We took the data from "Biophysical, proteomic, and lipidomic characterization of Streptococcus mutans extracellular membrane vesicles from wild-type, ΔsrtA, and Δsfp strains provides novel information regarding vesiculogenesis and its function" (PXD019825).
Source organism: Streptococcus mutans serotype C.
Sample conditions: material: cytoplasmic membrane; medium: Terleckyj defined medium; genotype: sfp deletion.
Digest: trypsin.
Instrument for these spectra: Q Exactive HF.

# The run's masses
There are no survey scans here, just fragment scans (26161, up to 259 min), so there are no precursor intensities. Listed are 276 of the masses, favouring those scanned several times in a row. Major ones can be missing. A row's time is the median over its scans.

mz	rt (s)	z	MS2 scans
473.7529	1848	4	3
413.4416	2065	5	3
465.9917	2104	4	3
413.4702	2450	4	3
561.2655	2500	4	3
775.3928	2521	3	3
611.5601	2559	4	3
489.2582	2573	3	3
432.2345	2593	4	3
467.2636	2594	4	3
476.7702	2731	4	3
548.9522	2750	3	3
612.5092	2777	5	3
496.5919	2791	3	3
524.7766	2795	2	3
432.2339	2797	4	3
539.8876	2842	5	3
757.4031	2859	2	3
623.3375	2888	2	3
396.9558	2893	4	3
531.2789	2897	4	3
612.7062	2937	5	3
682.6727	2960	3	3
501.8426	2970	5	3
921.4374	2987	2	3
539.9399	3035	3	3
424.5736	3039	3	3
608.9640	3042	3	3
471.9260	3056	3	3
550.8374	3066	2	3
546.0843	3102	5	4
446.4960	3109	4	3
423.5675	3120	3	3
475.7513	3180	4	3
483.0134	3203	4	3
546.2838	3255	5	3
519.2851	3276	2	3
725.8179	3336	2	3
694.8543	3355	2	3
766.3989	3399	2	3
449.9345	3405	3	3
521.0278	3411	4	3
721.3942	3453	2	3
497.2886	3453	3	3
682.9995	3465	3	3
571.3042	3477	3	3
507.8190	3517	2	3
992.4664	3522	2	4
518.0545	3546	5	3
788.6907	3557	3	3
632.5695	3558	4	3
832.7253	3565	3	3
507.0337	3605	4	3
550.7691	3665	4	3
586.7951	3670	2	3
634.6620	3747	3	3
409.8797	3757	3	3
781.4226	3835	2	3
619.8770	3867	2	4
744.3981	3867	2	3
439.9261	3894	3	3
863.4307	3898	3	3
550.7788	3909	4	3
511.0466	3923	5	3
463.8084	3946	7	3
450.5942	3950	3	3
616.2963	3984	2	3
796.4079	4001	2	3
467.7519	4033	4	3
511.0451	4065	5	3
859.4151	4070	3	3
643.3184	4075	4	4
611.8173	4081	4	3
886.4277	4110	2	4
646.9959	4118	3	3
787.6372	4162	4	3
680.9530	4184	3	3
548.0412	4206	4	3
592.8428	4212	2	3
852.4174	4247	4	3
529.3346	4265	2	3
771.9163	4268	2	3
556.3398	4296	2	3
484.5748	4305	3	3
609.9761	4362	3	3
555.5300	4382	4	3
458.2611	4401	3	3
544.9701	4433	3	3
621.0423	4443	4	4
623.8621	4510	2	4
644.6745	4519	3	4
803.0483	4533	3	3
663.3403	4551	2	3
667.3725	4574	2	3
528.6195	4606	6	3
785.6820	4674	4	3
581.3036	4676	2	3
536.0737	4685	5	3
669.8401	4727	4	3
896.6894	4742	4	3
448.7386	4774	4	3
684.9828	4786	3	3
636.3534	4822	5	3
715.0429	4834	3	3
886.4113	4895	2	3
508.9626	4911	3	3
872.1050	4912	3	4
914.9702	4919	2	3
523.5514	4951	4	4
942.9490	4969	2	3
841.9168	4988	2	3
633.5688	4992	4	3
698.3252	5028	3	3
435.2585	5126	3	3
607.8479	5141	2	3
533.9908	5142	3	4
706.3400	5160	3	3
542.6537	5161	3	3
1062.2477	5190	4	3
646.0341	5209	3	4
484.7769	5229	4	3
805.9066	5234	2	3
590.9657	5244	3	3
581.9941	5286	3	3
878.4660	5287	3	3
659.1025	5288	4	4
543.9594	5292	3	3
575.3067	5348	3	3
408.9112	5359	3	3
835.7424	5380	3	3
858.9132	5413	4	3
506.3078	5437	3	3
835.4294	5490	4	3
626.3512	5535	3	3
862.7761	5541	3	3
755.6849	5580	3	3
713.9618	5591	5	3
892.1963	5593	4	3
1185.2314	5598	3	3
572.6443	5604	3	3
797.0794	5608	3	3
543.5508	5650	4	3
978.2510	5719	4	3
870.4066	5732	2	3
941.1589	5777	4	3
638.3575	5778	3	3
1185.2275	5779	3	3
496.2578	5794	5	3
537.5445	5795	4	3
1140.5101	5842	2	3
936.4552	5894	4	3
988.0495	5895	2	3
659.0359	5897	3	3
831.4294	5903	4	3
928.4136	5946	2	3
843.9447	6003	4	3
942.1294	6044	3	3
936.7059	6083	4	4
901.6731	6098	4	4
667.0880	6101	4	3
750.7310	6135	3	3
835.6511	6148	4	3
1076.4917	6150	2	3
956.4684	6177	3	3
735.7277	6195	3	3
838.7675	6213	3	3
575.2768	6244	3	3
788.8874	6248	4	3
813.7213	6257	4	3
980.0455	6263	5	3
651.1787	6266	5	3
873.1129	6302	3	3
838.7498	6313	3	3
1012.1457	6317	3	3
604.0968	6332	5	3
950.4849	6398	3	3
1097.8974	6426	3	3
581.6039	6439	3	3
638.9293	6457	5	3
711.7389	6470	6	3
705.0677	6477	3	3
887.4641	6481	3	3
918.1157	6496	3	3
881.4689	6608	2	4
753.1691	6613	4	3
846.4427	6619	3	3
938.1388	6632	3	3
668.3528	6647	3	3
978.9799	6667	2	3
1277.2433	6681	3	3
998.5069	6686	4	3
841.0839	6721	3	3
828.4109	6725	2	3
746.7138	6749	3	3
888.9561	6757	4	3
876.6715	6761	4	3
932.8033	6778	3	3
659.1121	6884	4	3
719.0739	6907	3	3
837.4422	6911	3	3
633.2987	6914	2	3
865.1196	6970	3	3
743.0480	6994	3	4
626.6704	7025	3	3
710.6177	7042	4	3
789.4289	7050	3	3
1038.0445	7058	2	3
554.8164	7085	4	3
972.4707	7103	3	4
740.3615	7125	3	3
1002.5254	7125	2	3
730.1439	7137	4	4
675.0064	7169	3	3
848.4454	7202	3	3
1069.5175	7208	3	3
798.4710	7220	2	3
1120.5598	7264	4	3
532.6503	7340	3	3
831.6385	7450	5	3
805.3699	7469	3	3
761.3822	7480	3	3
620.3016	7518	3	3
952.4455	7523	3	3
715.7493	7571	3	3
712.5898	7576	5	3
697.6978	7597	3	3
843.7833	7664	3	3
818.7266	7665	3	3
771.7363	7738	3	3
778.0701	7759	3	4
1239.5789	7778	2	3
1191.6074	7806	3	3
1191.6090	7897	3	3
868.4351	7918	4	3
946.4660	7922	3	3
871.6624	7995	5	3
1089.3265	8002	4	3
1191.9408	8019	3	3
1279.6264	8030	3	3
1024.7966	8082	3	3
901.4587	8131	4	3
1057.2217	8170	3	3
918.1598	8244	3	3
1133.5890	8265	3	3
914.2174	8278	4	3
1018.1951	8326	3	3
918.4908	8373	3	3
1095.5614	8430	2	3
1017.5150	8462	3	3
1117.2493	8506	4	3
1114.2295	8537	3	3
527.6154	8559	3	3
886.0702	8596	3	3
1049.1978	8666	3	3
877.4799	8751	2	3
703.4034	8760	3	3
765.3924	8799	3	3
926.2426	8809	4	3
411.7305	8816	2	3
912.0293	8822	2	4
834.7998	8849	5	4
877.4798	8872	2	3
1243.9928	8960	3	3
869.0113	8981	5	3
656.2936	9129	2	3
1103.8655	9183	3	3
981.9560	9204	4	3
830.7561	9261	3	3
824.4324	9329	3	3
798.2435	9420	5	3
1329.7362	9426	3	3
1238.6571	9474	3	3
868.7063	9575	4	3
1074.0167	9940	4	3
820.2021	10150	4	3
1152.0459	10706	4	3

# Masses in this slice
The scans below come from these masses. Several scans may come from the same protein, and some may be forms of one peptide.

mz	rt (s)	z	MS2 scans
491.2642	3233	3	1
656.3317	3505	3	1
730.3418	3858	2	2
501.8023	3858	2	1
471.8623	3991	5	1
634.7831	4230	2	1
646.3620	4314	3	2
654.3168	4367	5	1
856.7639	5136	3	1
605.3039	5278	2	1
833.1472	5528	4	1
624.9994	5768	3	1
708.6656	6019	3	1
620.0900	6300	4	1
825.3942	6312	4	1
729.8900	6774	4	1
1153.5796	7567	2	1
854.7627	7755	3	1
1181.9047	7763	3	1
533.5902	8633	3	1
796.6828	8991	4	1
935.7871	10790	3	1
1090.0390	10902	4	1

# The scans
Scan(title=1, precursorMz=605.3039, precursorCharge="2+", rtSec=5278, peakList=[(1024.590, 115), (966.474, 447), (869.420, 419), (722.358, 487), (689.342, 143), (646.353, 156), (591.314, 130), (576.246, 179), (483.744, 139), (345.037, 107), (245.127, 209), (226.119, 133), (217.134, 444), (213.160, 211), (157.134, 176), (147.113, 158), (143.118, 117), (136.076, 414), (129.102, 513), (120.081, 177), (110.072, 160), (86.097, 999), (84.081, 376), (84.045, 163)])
Best candidate: GSVPFMAELMK (almost certain)
Source protein: Hypoxanthine-guanine phosphoribosyltransferase (hpt, Q8DWM8)
Peak annotations:
- imm. E-18, 84.045
- imm. K-17, 84.081
- imm. L/I, 86.097
- imm. F, 120.081
- y1-18, 129.102
- y1, 147.113
- internal PF-28, 217.134
- b3-18, 226.119
- internal PF, 245.127
- y8^2+, 483.744
- internal PFMAE, 576.246
- y5, 591.314
- y6, 722.358
- y7, 869.420
- y8, 966.474

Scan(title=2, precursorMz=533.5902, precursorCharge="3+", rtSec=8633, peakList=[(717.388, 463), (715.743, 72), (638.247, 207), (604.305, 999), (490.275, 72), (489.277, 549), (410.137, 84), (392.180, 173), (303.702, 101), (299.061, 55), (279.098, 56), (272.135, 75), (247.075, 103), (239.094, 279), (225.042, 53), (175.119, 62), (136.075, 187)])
Best candidate: MDYLDMLIDSLNR (almost certain)
Source protein: DinB-like domain-containing protein (SMU_1615c, Q8DSY9)
Peak annotations:
- imm. Y, 136.075
- y1, 175.119
- b2, 247.075
- y2-17, 272.135
- internal DY, 279.098
- internal DYL, 392.180
- b3, 410.137
- y4, 489.277
- y5, 604.305
- b5, 638.247
- y6, 717.388

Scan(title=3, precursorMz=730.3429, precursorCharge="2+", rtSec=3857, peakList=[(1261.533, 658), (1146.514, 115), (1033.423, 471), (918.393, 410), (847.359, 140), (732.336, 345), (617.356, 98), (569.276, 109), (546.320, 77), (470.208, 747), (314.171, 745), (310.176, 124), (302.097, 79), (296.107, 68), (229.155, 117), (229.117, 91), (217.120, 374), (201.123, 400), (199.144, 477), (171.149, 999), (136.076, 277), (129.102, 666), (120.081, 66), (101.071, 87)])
Best candidate: VVDIDADYVC[Carbamidomethyl]YK (almost certain)
Source protein: Hypoxanthine-guanine phosphoribosyltransferase (hpt, Q8DWM8)
Peak annotations:
- y1-18, 129.102
- imm. Y, 136.076
- a2, 171.149
- b2, 199.144
- internal DI-28, 201.123
- internal DI, 229.117
- internal DAD, 302.097
- y2, 310.176
- b3, 314.171
- y3, 470.208
- y4, 569.276
- y5, 732.336
- y6, 847.359
- y7, 918.393
- y8, 1033.423
- y9, 1146.514
- y10, 1261.533

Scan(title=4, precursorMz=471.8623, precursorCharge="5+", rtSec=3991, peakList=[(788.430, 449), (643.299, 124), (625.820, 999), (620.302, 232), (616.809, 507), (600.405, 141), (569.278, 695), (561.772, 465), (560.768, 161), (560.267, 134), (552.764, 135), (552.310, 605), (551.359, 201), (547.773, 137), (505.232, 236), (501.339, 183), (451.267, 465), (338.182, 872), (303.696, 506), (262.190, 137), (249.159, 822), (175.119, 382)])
Best candidate: ALRPLPEKFHGLTDVETIYR (highly likely)
Source protein: Lysine--tRNA ligase (lysS, Q8DUW8)
Peak annotations:
- y1, 175.119
- y2, 338.182
- y3, 451.267
- b5, 551.359
- y4, 552.310
- b14^2+, 788.430

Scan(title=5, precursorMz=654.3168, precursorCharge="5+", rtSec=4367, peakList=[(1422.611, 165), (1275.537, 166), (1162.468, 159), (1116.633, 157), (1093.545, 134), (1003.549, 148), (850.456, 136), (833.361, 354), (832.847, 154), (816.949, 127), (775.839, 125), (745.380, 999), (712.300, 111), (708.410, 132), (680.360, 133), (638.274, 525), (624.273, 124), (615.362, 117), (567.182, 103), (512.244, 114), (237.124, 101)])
Best candidate: MGHSERYEN[Deamidated]GLFQNIPGNKDQGLFESAVK with an M+1 precursor (highly likely)
Source protein: Phosphoribosylformylglycinamidine synthase, (FGAM synthase) (purL, Q8DWL5)
Peak annotations:
- internal PGNKD, 512.244
- b11^2+, 638.274
- y6, 680.360
- y14^2+, 745.380
- b13^2+, 775.839
- b14^2+, 832.847
- y8, 850.456
- y10, 1093.545
- b10, 1162.468
- b11, 1275.537
- b12, 1422.611

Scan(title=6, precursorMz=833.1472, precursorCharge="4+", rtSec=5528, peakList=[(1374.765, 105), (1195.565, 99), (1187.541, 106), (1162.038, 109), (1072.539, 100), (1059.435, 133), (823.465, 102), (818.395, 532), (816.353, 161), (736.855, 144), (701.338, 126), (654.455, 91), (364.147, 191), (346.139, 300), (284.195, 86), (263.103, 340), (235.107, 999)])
Best candidate: DFTIESWKSDTDGLVYATIKENHQSDAMK (highly likely)
Source protein: DUF4391 domain-containing protein (IGS65_002690, A0AAX1K4G0)
Peak annotations:
- a2, 235.107
- b2, 263.103
- b3-18, 346.139
- b3, 364.147
- y12^2+, 701.338
- y13^2+, 736.855
- y7, 816.353
- y14^2+, 818.395
- y9, 1059.435
- y21^2+, 1162.038
- y10, 1187.541

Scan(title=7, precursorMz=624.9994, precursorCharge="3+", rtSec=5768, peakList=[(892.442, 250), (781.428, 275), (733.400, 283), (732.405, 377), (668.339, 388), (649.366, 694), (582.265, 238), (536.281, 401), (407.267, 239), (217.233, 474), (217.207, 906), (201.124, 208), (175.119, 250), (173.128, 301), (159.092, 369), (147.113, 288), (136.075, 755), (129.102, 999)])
Best candidate: LDHGILTVDQINM[Oxidation]FLK (highly likely)
Source protein: NAD(P)H-dependent oxidoreductase (IGS65_002795, A0AAX1K3Y3)
Peak annotations:
- y1-18, 129.102
- y1, 147.113
- a2, 201.124
- y3, 407.267
- b5, 536.281
- b6, 649.366
- y5, 668.339
- b7-18, 732.405
- y6, 781.428
- y7-17, 892.442

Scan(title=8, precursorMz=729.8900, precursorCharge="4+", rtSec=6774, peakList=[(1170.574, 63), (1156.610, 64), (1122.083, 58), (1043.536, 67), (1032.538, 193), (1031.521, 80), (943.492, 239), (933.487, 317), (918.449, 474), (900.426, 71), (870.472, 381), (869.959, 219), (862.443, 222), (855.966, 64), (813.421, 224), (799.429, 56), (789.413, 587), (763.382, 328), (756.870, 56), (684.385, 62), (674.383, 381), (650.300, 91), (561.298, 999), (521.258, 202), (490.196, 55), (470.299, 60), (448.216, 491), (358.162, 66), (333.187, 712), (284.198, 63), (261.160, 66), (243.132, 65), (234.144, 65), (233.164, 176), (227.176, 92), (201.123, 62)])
Best candidate: ILKDVDTNIENRDVIFIEDIIDTGR (almost certain)
Source protein: Hypoxanthine-guanine phosphoribosyltransferase (hpt, Q8DWM8)
Peak annotations:
- b2, 227.176
- internal IF-28, 233.164
- internal IE, 243.132
- internal IF, 261.160
- y3, 333.187
- internal IED, 358.162
- y4, 448.216
- b4, 470.299
- y5, 561.298
- y6, 674.383
- b6, 684.385
- y7, 789.413
- b14^2+, 813.421
- b15^2+, 869.959
- y8-18, 900.426
- y8, 918.449
- b16^2+, 943.492
- y9, 1031.521
- b19^2+, 1122.083

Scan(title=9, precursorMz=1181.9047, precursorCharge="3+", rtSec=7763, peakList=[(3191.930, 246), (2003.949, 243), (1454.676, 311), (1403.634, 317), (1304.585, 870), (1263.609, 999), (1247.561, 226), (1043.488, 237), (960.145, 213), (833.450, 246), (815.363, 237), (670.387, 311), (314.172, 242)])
Best candidate: VVDIDADYVC[Carbamidomethyl]YKVPNEFIVGFGLDYAENYR (about even)
Source protein: Hypoxanthine-guanine phosphoribosyltransferase (hpt, Q8DWM8), if the peptide is right
Peak annotations:
- b3, 314.172
- y6, 815.363
- y8, 1043.488
- y10, 1247.561
- y11, 1304.585
- y12, 1403.634
- y17, 2003.949

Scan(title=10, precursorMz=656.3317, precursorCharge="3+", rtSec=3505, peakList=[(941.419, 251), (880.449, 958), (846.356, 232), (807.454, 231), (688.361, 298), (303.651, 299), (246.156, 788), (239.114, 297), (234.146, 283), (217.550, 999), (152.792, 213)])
Best candidate: HTTFETELKNINFSASK (highly likely)
Source protein: Phosphoribosylformylglycinamidine synthase, (FGAM synthase) (purL, Q8DWL5)
Peak annotations:
- y2, 234.146
- b2, 239.114
- b7, 846.356
- y8, 880.449
- b8-18, 941.419

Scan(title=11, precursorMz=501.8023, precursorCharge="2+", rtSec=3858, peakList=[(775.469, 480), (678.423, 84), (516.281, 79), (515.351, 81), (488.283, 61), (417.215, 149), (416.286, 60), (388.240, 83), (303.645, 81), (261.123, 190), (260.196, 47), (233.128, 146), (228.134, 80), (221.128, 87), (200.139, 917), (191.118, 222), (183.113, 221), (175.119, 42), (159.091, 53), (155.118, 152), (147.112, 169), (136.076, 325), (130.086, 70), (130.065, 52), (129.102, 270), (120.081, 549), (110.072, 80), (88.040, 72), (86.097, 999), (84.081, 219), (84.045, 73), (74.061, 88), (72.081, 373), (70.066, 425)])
Best candidate: NLPYVGVLK (almost certain)
Source protein: Hypoxanthine-guanine phosphoribosyltransferase (hpt, Q8DWM8)
Peak annotations:
- imm. P, 70.066
- imm. V, 72.081
- imm. K-17, 84.081
- imm. L/I, 86.097
- y1-18, 129.102
- y1-17, 130.086
- imm. Y, 136.076
- y1, 147.112
- a2, 200.139
- b2, 228.134
- internal PY-28, 233.128
- y2, 260.196
- internal PY, 261.123
- y7^2+, 388.240
- y4, 416.286
- internal PYVG, 417.215
- y5, 515.351
- internal PYVGV, 516.281
- y6, 678.423
- y7, 775.469

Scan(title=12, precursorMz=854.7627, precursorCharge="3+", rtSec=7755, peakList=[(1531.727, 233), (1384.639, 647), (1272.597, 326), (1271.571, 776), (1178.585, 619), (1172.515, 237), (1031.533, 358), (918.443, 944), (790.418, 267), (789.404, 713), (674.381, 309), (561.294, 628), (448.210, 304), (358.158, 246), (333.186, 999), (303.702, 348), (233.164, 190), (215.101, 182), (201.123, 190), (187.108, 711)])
Relative to scan 8, the neutral mass is about 354.26 Da lighter. The peaks in common include scan 8's y3, y4, y5, y6, y7, y8 and y9.
Best candidate: DVDTNIENRDVIFIEDIIDTGR (almost certain)
Source protein: Hypoxanthine-guanine phosphoribosyltransferase (hpt, Q8DWM8)
Peak annotations:
- a2, 187.108
- b2, 215.101
- y3, 333.186
- internal IED, 358.158
- y4, 448.210
- y5, 561.294
- y6, 674.381
- y7, 789.404
- y8, 918.443
- y9, 1031.533
- b10, 1172.515
- y10, 1178.585
- b11, 1271.571
- b12, 1384.639
- b13, 1531.727

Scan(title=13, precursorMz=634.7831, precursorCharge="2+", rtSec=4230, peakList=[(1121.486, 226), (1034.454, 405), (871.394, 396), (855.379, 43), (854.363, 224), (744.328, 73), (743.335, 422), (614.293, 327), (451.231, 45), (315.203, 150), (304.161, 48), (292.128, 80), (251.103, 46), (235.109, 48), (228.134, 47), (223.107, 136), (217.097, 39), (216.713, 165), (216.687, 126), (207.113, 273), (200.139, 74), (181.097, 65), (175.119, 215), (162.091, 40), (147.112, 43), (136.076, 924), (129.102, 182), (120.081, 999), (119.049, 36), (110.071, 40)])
Best candidate: FSYQEYFER (almost certain)
Source protein: Phosphoribosylformylglycinamidine synthase, (FGAM synthase) (purL, Q8DWL5)
Peak annotations:
- imm. F, 120.081
- imm. Y, 136.076
- y1, 175.119
- a2, 207.113
- b2-18, 217.097
- internal SY-28, 223.107
- b2, 235.109
- internal SY, 251.103
- internal YQ, 292.128
- y2, 304.161
- y3, 451.231
- y4, 614.293
- y5, 743.335
- y6-17, 854.363
- y6, 871.394
- y7, 1034.454
- y8, 1121.486

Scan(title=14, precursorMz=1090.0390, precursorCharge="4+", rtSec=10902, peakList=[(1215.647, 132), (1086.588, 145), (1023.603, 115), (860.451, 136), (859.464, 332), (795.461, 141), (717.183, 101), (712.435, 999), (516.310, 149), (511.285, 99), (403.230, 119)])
Best candidate: GTAASIVYGAFEQIKEATGNDALEVFEQAMENIM[Oxidation]PVLEVR (about even)
Source protein: Small ribosomal subunit protein uS7 (rpsG, Q8DVV5), if the peptide is right
Peak annotations:
- y3, 403.230
- y4, 516.310
- y6, 712.435
- y7, 859.464
- y9, 1086.588
- y10, 1215.647

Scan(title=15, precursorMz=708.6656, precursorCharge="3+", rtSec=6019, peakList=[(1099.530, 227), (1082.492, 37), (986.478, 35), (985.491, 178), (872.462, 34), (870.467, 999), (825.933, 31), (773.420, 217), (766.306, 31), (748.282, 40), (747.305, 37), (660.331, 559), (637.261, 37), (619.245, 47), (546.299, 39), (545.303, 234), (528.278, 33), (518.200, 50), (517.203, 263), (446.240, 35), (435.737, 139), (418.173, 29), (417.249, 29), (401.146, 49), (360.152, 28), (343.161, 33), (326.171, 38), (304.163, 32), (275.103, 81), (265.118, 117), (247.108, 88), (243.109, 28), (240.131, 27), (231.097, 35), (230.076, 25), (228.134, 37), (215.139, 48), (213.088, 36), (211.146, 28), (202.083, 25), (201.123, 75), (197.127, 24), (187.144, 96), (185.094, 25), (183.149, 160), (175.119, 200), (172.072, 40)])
Best candidate: EYGNAFTELNDPIDQLER (almost certain)
Source protein: Lysine--tRNA ligase (lysS, Q8DUW8)
Peak annotations:
- internal GN, 172.072
- y1, 175.119
- internal PI-28, 183.149
- internal DP-28, 185.094
- internal ND-28, 202.083
- internal PI, 211.146
- internal DP, 213.088
- internal LN, 228.134
- internal ND, 230.076
- internal TE, 231.097
- internal GNA, 243.109
- a2, 265.118
- b2-18, 275.103
- y2, 304.163
- internal DPI, 326.171
- internal LND, 343.161
- y3, 417.249
- y7^2+, 435.737
- b5-18, 517.203
- y4-17, 528.278
- y4, 545.303
- y5, 660.331
- b7-17, 766.306
- y6, 773.420
- y7, 870.467
- y8, 985.491
- y9, 1099.530

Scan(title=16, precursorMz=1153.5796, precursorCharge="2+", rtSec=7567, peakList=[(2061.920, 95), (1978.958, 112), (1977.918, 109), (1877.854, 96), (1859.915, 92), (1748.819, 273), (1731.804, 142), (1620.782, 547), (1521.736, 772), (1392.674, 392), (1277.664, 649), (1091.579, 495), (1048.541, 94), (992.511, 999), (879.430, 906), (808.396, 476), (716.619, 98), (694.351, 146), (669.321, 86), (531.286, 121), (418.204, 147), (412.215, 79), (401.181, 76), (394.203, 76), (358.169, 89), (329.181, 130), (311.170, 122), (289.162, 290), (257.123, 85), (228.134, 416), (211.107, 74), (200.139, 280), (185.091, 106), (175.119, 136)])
Best candidate: NLTTQQVEDWVIANYLENR (almost certain)
Source protein: DUF4391 domain-containing protein (IGS65_002690, A0AAX1K4G0)
Peak annotations:
- y1, 175.119
- a2, 200.139
- b2-17, 211.107
- b2, 228.134
- internal QQ, 257.123
- y2, 289.162
- b3-18, 311.170
- b3, 329.181
- internal TQQ, 358.169
- y3-17, 401.181
- b4-18, 412.215
- y3, 418.204
- y4, 531.286
- b6-17, 669.321
- y5, 694.351
- y6, 808.396
- y7, 879.430
- y8, 992.511
- y9, 1091.579
- y10, 1277.664
- y11, 1392.674
- y12, 1521.736
- y13, 1620.782
- y14-17, 1731.804
- y15-17, 1859.915

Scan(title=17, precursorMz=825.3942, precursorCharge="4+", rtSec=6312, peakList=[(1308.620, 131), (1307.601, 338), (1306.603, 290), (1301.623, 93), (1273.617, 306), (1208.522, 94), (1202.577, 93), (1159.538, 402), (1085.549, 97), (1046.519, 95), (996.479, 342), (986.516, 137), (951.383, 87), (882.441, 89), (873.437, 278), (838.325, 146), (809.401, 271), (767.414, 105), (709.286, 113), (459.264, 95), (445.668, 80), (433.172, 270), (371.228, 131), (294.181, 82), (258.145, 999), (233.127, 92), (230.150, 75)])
Best candidate: SGLLPYGDFEEVGETSPTLFYNDANQHVAK (highly likely)
Source protein: Phosphoribosylformylglycinamidine synthase, (FGAM synthase) (purL, Q8DWL5)
Peak annotations:
- a3, 230.150
- b3, 258.145
- b4, 371.228
- internal PYGD, 433.172
- y7, 767.414
- y14^2+, 809.401
- y8, 882.441
- y9, 996.479
- y10, 1159.538
- b11, 1208.522
- y11, 1306.603
- b12, 1307.601

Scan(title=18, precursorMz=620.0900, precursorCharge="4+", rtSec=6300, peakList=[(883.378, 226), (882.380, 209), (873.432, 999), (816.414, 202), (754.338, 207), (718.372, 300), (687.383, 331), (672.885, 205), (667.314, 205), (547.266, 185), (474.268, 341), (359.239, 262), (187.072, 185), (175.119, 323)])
Best candidate: HSVEVGKLAGLLASELGENVDLAR (highly likely)
Source protein: Ribonuclease Y (rny, Q8DVK7)
Peak annotations:
- y1, 175.119
- internal GE, 187.072
- y3, 359.239
- y4, 474.268
- b14-18^2+, 672.885
- y6, 687.383
- y7, 816.414
- y8, 873.432

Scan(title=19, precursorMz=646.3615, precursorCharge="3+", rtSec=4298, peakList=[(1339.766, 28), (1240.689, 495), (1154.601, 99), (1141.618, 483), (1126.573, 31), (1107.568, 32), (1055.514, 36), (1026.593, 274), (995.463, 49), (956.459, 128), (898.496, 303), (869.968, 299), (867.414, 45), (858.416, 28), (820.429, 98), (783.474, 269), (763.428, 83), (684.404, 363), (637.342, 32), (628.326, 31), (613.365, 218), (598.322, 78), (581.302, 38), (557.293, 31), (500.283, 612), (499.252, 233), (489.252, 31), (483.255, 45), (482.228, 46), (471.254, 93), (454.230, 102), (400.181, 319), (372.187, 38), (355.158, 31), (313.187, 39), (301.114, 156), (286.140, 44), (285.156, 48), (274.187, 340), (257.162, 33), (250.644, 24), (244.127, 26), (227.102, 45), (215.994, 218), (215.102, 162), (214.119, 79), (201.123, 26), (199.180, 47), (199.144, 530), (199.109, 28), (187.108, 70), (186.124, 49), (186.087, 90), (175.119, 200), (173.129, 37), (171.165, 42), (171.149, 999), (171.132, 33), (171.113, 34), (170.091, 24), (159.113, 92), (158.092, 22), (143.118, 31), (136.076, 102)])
Best candidate: VVVDANVVDKDVALPEVR (almost certain)
Source protein: Phosphoribosylformylglycinamidine synthase, (FGAM synthase) (purL, Q8DWL5)
Peak annotations:
- internal VA-28, 143.118
- y1-17, 158.092
- internal VA, 171.113
- a2, 171.149
- y1, 175.119
- internal AN, 186.087
- internal NV-28, 186.124
- internal VD-28, 187.108
- internal PE-28, 199.109
- b2, 199.144
- internal NV, 214.119
- internal VD, 215.102
- internal PE, 227.102
- internal DK, 244.127
- y4^2+, 250.644
- y2-17, 257.162
- y2, 274.187
- internal ANV, 285.156
- internal VDA, 286.140
- internal DAN, 301.114
- internal NVV, 313.187
- internal VDAN, 400.181
- y4-17, 483.255
- y4, 500.283
- b6, 598.322
- y5, 613.365
- y6, 684.404
- y7, 783.474
- y15^2+, 820.429
- y16^2+, 869.968
- y8, 898.496
- y9, 1026.593
- y10, 1141.618
- b11, 1154.601
- y11, 1240.689
- y12, 1339.766

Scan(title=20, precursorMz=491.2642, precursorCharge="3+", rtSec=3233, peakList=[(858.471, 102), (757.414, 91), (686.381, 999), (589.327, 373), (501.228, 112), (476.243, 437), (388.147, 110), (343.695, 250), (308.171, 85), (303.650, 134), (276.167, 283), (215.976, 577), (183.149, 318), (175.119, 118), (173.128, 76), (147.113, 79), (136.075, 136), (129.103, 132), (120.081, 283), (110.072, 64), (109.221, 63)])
Best candidate: ISGAGDITAPIAETR (almost certain)
Source protein: Phosphoribosylformylglycinamidine synthase, (FGAM synthase) (purL, Q8DWL5)
Peak annotations:
- a2, 173.128
- y1, 175.119
- y2, 276.167
- y6^2+, 343.695
- y4, 476.243
- b6, 501.228
- y5, 589.327
- y6, 686.381
- y7, 757.414
- y8, 858.471

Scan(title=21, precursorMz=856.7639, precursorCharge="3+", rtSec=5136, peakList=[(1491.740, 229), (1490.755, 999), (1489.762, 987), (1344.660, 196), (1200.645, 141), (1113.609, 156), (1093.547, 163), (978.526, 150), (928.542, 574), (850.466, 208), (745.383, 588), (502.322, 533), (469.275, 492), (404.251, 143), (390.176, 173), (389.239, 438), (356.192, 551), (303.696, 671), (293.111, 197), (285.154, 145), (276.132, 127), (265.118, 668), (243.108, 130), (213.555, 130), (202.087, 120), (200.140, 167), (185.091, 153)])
Best candidate: YENGLFQNIPGNKDQGLFESAVK (highly likely)
Source protein: Phosphoribosylformylglycinamidine synthase, (FGAM synthase) (purL, Q8DWL5)
Peak annotations:
- a2, 265.118
- internal NGL, 285.154
- b2, 293.111
- internal QNI, 356.192
- internal FQN, 390.176
- y4, 404.251
- y14^2+, 745.383
- y8, 850.466
- y9, 978.526
- y10, 1093.547
- y14, 1489.762
- y14 iso1, 1490.755

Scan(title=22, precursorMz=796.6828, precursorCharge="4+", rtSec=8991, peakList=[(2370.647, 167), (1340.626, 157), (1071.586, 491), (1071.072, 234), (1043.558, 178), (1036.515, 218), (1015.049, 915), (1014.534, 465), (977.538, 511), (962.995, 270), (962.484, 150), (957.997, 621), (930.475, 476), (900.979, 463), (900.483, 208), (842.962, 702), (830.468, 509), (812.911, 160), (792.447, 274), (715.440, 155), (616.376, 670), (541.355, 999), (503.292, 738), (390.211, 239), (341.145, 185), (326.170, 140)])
Best candidate: TLESLTGIDIIIDDTPEVVVLSGFDPIRR (highly likely)
Source protein: Ribonuclease Y (rny, Q8DVK7)
Peak annotations:
- b3-18, 326.170
- y4, 541.355
- y14^2+, 792.447
- y15^2+, 842.962
- y16^2+, 900.483
- b9, 930.475
- y17^2+, 957.997
- y18^2+, 1014.534
- b10, 1043.558
- y19^2+, 1071.072

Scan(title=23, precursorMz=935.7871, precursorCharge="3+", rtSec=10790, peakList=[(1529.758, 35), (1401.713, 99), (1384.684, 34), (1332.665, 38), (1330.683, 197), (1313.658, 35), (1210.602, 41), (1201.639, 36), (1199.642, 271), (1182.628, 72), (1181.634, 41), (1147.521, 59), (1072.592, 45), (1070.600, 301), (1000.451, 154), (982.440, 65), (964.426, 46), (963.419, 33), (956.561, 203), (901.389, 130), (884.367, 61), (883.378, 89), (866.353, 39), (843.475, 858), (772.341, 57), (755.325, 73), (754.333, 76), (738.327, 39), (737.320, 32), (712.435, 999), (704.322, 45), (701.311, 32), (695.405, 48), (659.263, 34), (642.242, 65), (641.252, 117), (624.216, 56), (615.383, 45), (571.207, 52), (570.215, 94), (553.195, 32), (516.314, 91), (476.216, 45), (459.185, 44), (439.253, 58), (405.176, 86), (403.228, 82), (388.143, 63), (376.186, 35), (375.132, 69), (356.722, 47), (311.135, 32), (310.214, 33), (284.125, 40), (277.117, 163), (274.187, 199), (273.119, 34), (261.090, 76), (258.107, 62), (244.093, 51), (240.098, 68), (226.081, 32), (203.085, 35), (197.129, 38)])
Best candidate: EATGNDALEVFEQAMENIMPVLEVR (almost certain)
Source protein: Small ribosomal subunit protein uS7 (rpsG, Q8DVV5)
Peak annotations:
- internal PV, 197.129
- internal AM, 203.085
- internal EN-18, 226.081
- internal EQ-18, 240.098
- internal EN, 244.093
- internal EQ, 258.107
- internal ME, 261.090
- internal TGN, 273.119
- y2, 274.187
- internal FE, 277.117
- b3-18, 284.125
- internal PVL, 310.214
- y6^2+, 356.722
- internal MEN, 375.132
- internal EVF, 376.186
- internal TGND, 388.143
- y3, 403.228
- internal FEQ, 405.176
- internal PVLE, 439.253
- internal FEQA, 476.216
- y4, 516.314
- b6-18, 570.215
- b6-17, 571.207
- y5, 615.383
- b7-18, 641.252
- b7-17, 642.242
- b7, 659.263
- y6-17, 695.405
- y6, 712.435
- b8-18, 754.333
- b8-17, 755.325
- b8, 772.341
- y7, 843.475
- b9-18, 883.378
- b9-17, 884.367
- b9, 901.389
- y8, 956.561
- b10-18, 982.440
- b10, 1000.451
- y9, 1070.600
- b11, 1147.521
- y10-18, 1181.634
- y10-17, 1182.628
- y10, 1199.642
- y11-17, 1313.658
- y11, 1330.683
- y12-17, 1384.684
- y12, 1401.713
- y13, 1529.758

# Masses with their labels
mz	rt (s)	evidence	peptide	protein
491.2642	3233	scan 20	ISGAGDITAPIAETR	purL
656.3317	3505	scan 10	HTTFETELKNINFSASK	purL
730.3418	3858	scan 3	VVDIDADYVC[Carbamidomethyl]YK	hpt
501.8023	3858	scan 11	NLPYVGVLK	hpt
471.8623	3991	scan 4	ALRPLPEKFHGLTDVETIYR	lysS
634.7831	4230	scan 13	FSYQEYFER	purL
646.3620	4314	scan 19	VVVDANVVDKDVALPEVR	purL
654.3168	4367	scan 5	MGHSERYEN[Deamidated]GLFQNIPGNKDQGLFESAVK with an M+1 precursor	purL
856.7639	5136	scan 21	YENGLFQNIPGNKDQGLFESAVK	purL
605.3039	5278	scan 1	GSVPFMAELMK	hpt
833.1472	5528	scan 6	DFTIESWKSDTDGLVYATIKENHQSDAMK	DUF4391 domain-containing protein (A0AAX1K4G0)
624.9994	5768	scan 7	LDHGILTVDQINM[Oxidation]FLK	NAD(P)H-dependent oxidoreductase (A0AAX1K3Y3)
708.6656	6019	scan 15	EYGNAFTELNDPIDQLER	lysS
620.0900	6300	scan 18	HSVEVGKLAGLLASELGENVDLAR	rny
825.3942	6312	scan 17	SGLLPYGDFEEVGETSPTLFYNDANQHVAK	purL
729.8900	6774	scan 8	ILKDVDTNIENRDVIFIEDIIDTGR	hpt
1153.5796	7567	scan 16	NLTTQQVEDWVIANYLENR	DUF4391 domain-containing protein (A0AAX1K4G0)
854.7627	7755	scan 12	DVDTNIENRDVIFIEDIIDTGR	hpt
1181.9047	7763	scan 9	VVDIDADYVC[Carbamidomethyl]YKVPNEFIVGFGLDYAENYR (uncertain)	hpt, if the peptide is right
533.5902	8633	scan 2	MDYLDMLIDSLNR	DinB-like domain-containing protein (Q8DSY9)
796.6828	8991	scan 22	TLESLTGIDIIIDDTPEVVVLSGFDPIRR	rny
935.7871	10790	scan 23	EATGNDALEVFEQAMENIMPVLEVR	rpsG
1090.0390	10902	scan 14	GTAASIVYGAFEQIKEATGNDALEVFEQAMENIM[Oxidation]PVLEVR (uncertain)	rpsG, if the peptide is right

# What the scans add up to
- Scans 1, 3, 8, 11 and 12: 5 peptides of Hypoxanthine-guanine phosphoribosyltransferase (hpt, Q8DWM8). These scans cover residues 44-54, 82-106, 136-147 and 166-174 of its 180 residues. Scan 9 may belong here too.
- Scans 4 and 15: 2 peptides of Lysine--tRNA ligase (lysS, Q8DUW8). These scans cover residues 143-162 and 416-433 of its 496 residues.
- Scans 5, 10, 13, 17, 19, 20 and 21: 7 peptides of Phosphoribosylformylglycinamidine synthase, (FGAM synthase) (purL, Q8DWL5). These scans cover residues 228-244, 361-375, 611-628, 740-748, 1089-1118 and 1208-1236 of its 1241 residues.
- Scans 6 and 16: 2 peptides of DUF4391 domain-containing protein (IGS65_002690, A0AAX1K4G0). These scans cover residues 280-298 and 307-335 of its 378 residues.
- Scans 18 and 22: 2 peptides of Ribonuclease Y (rny, Q8DVK7). These scans cover residues 250-278 and 354-377 of its 535 residues.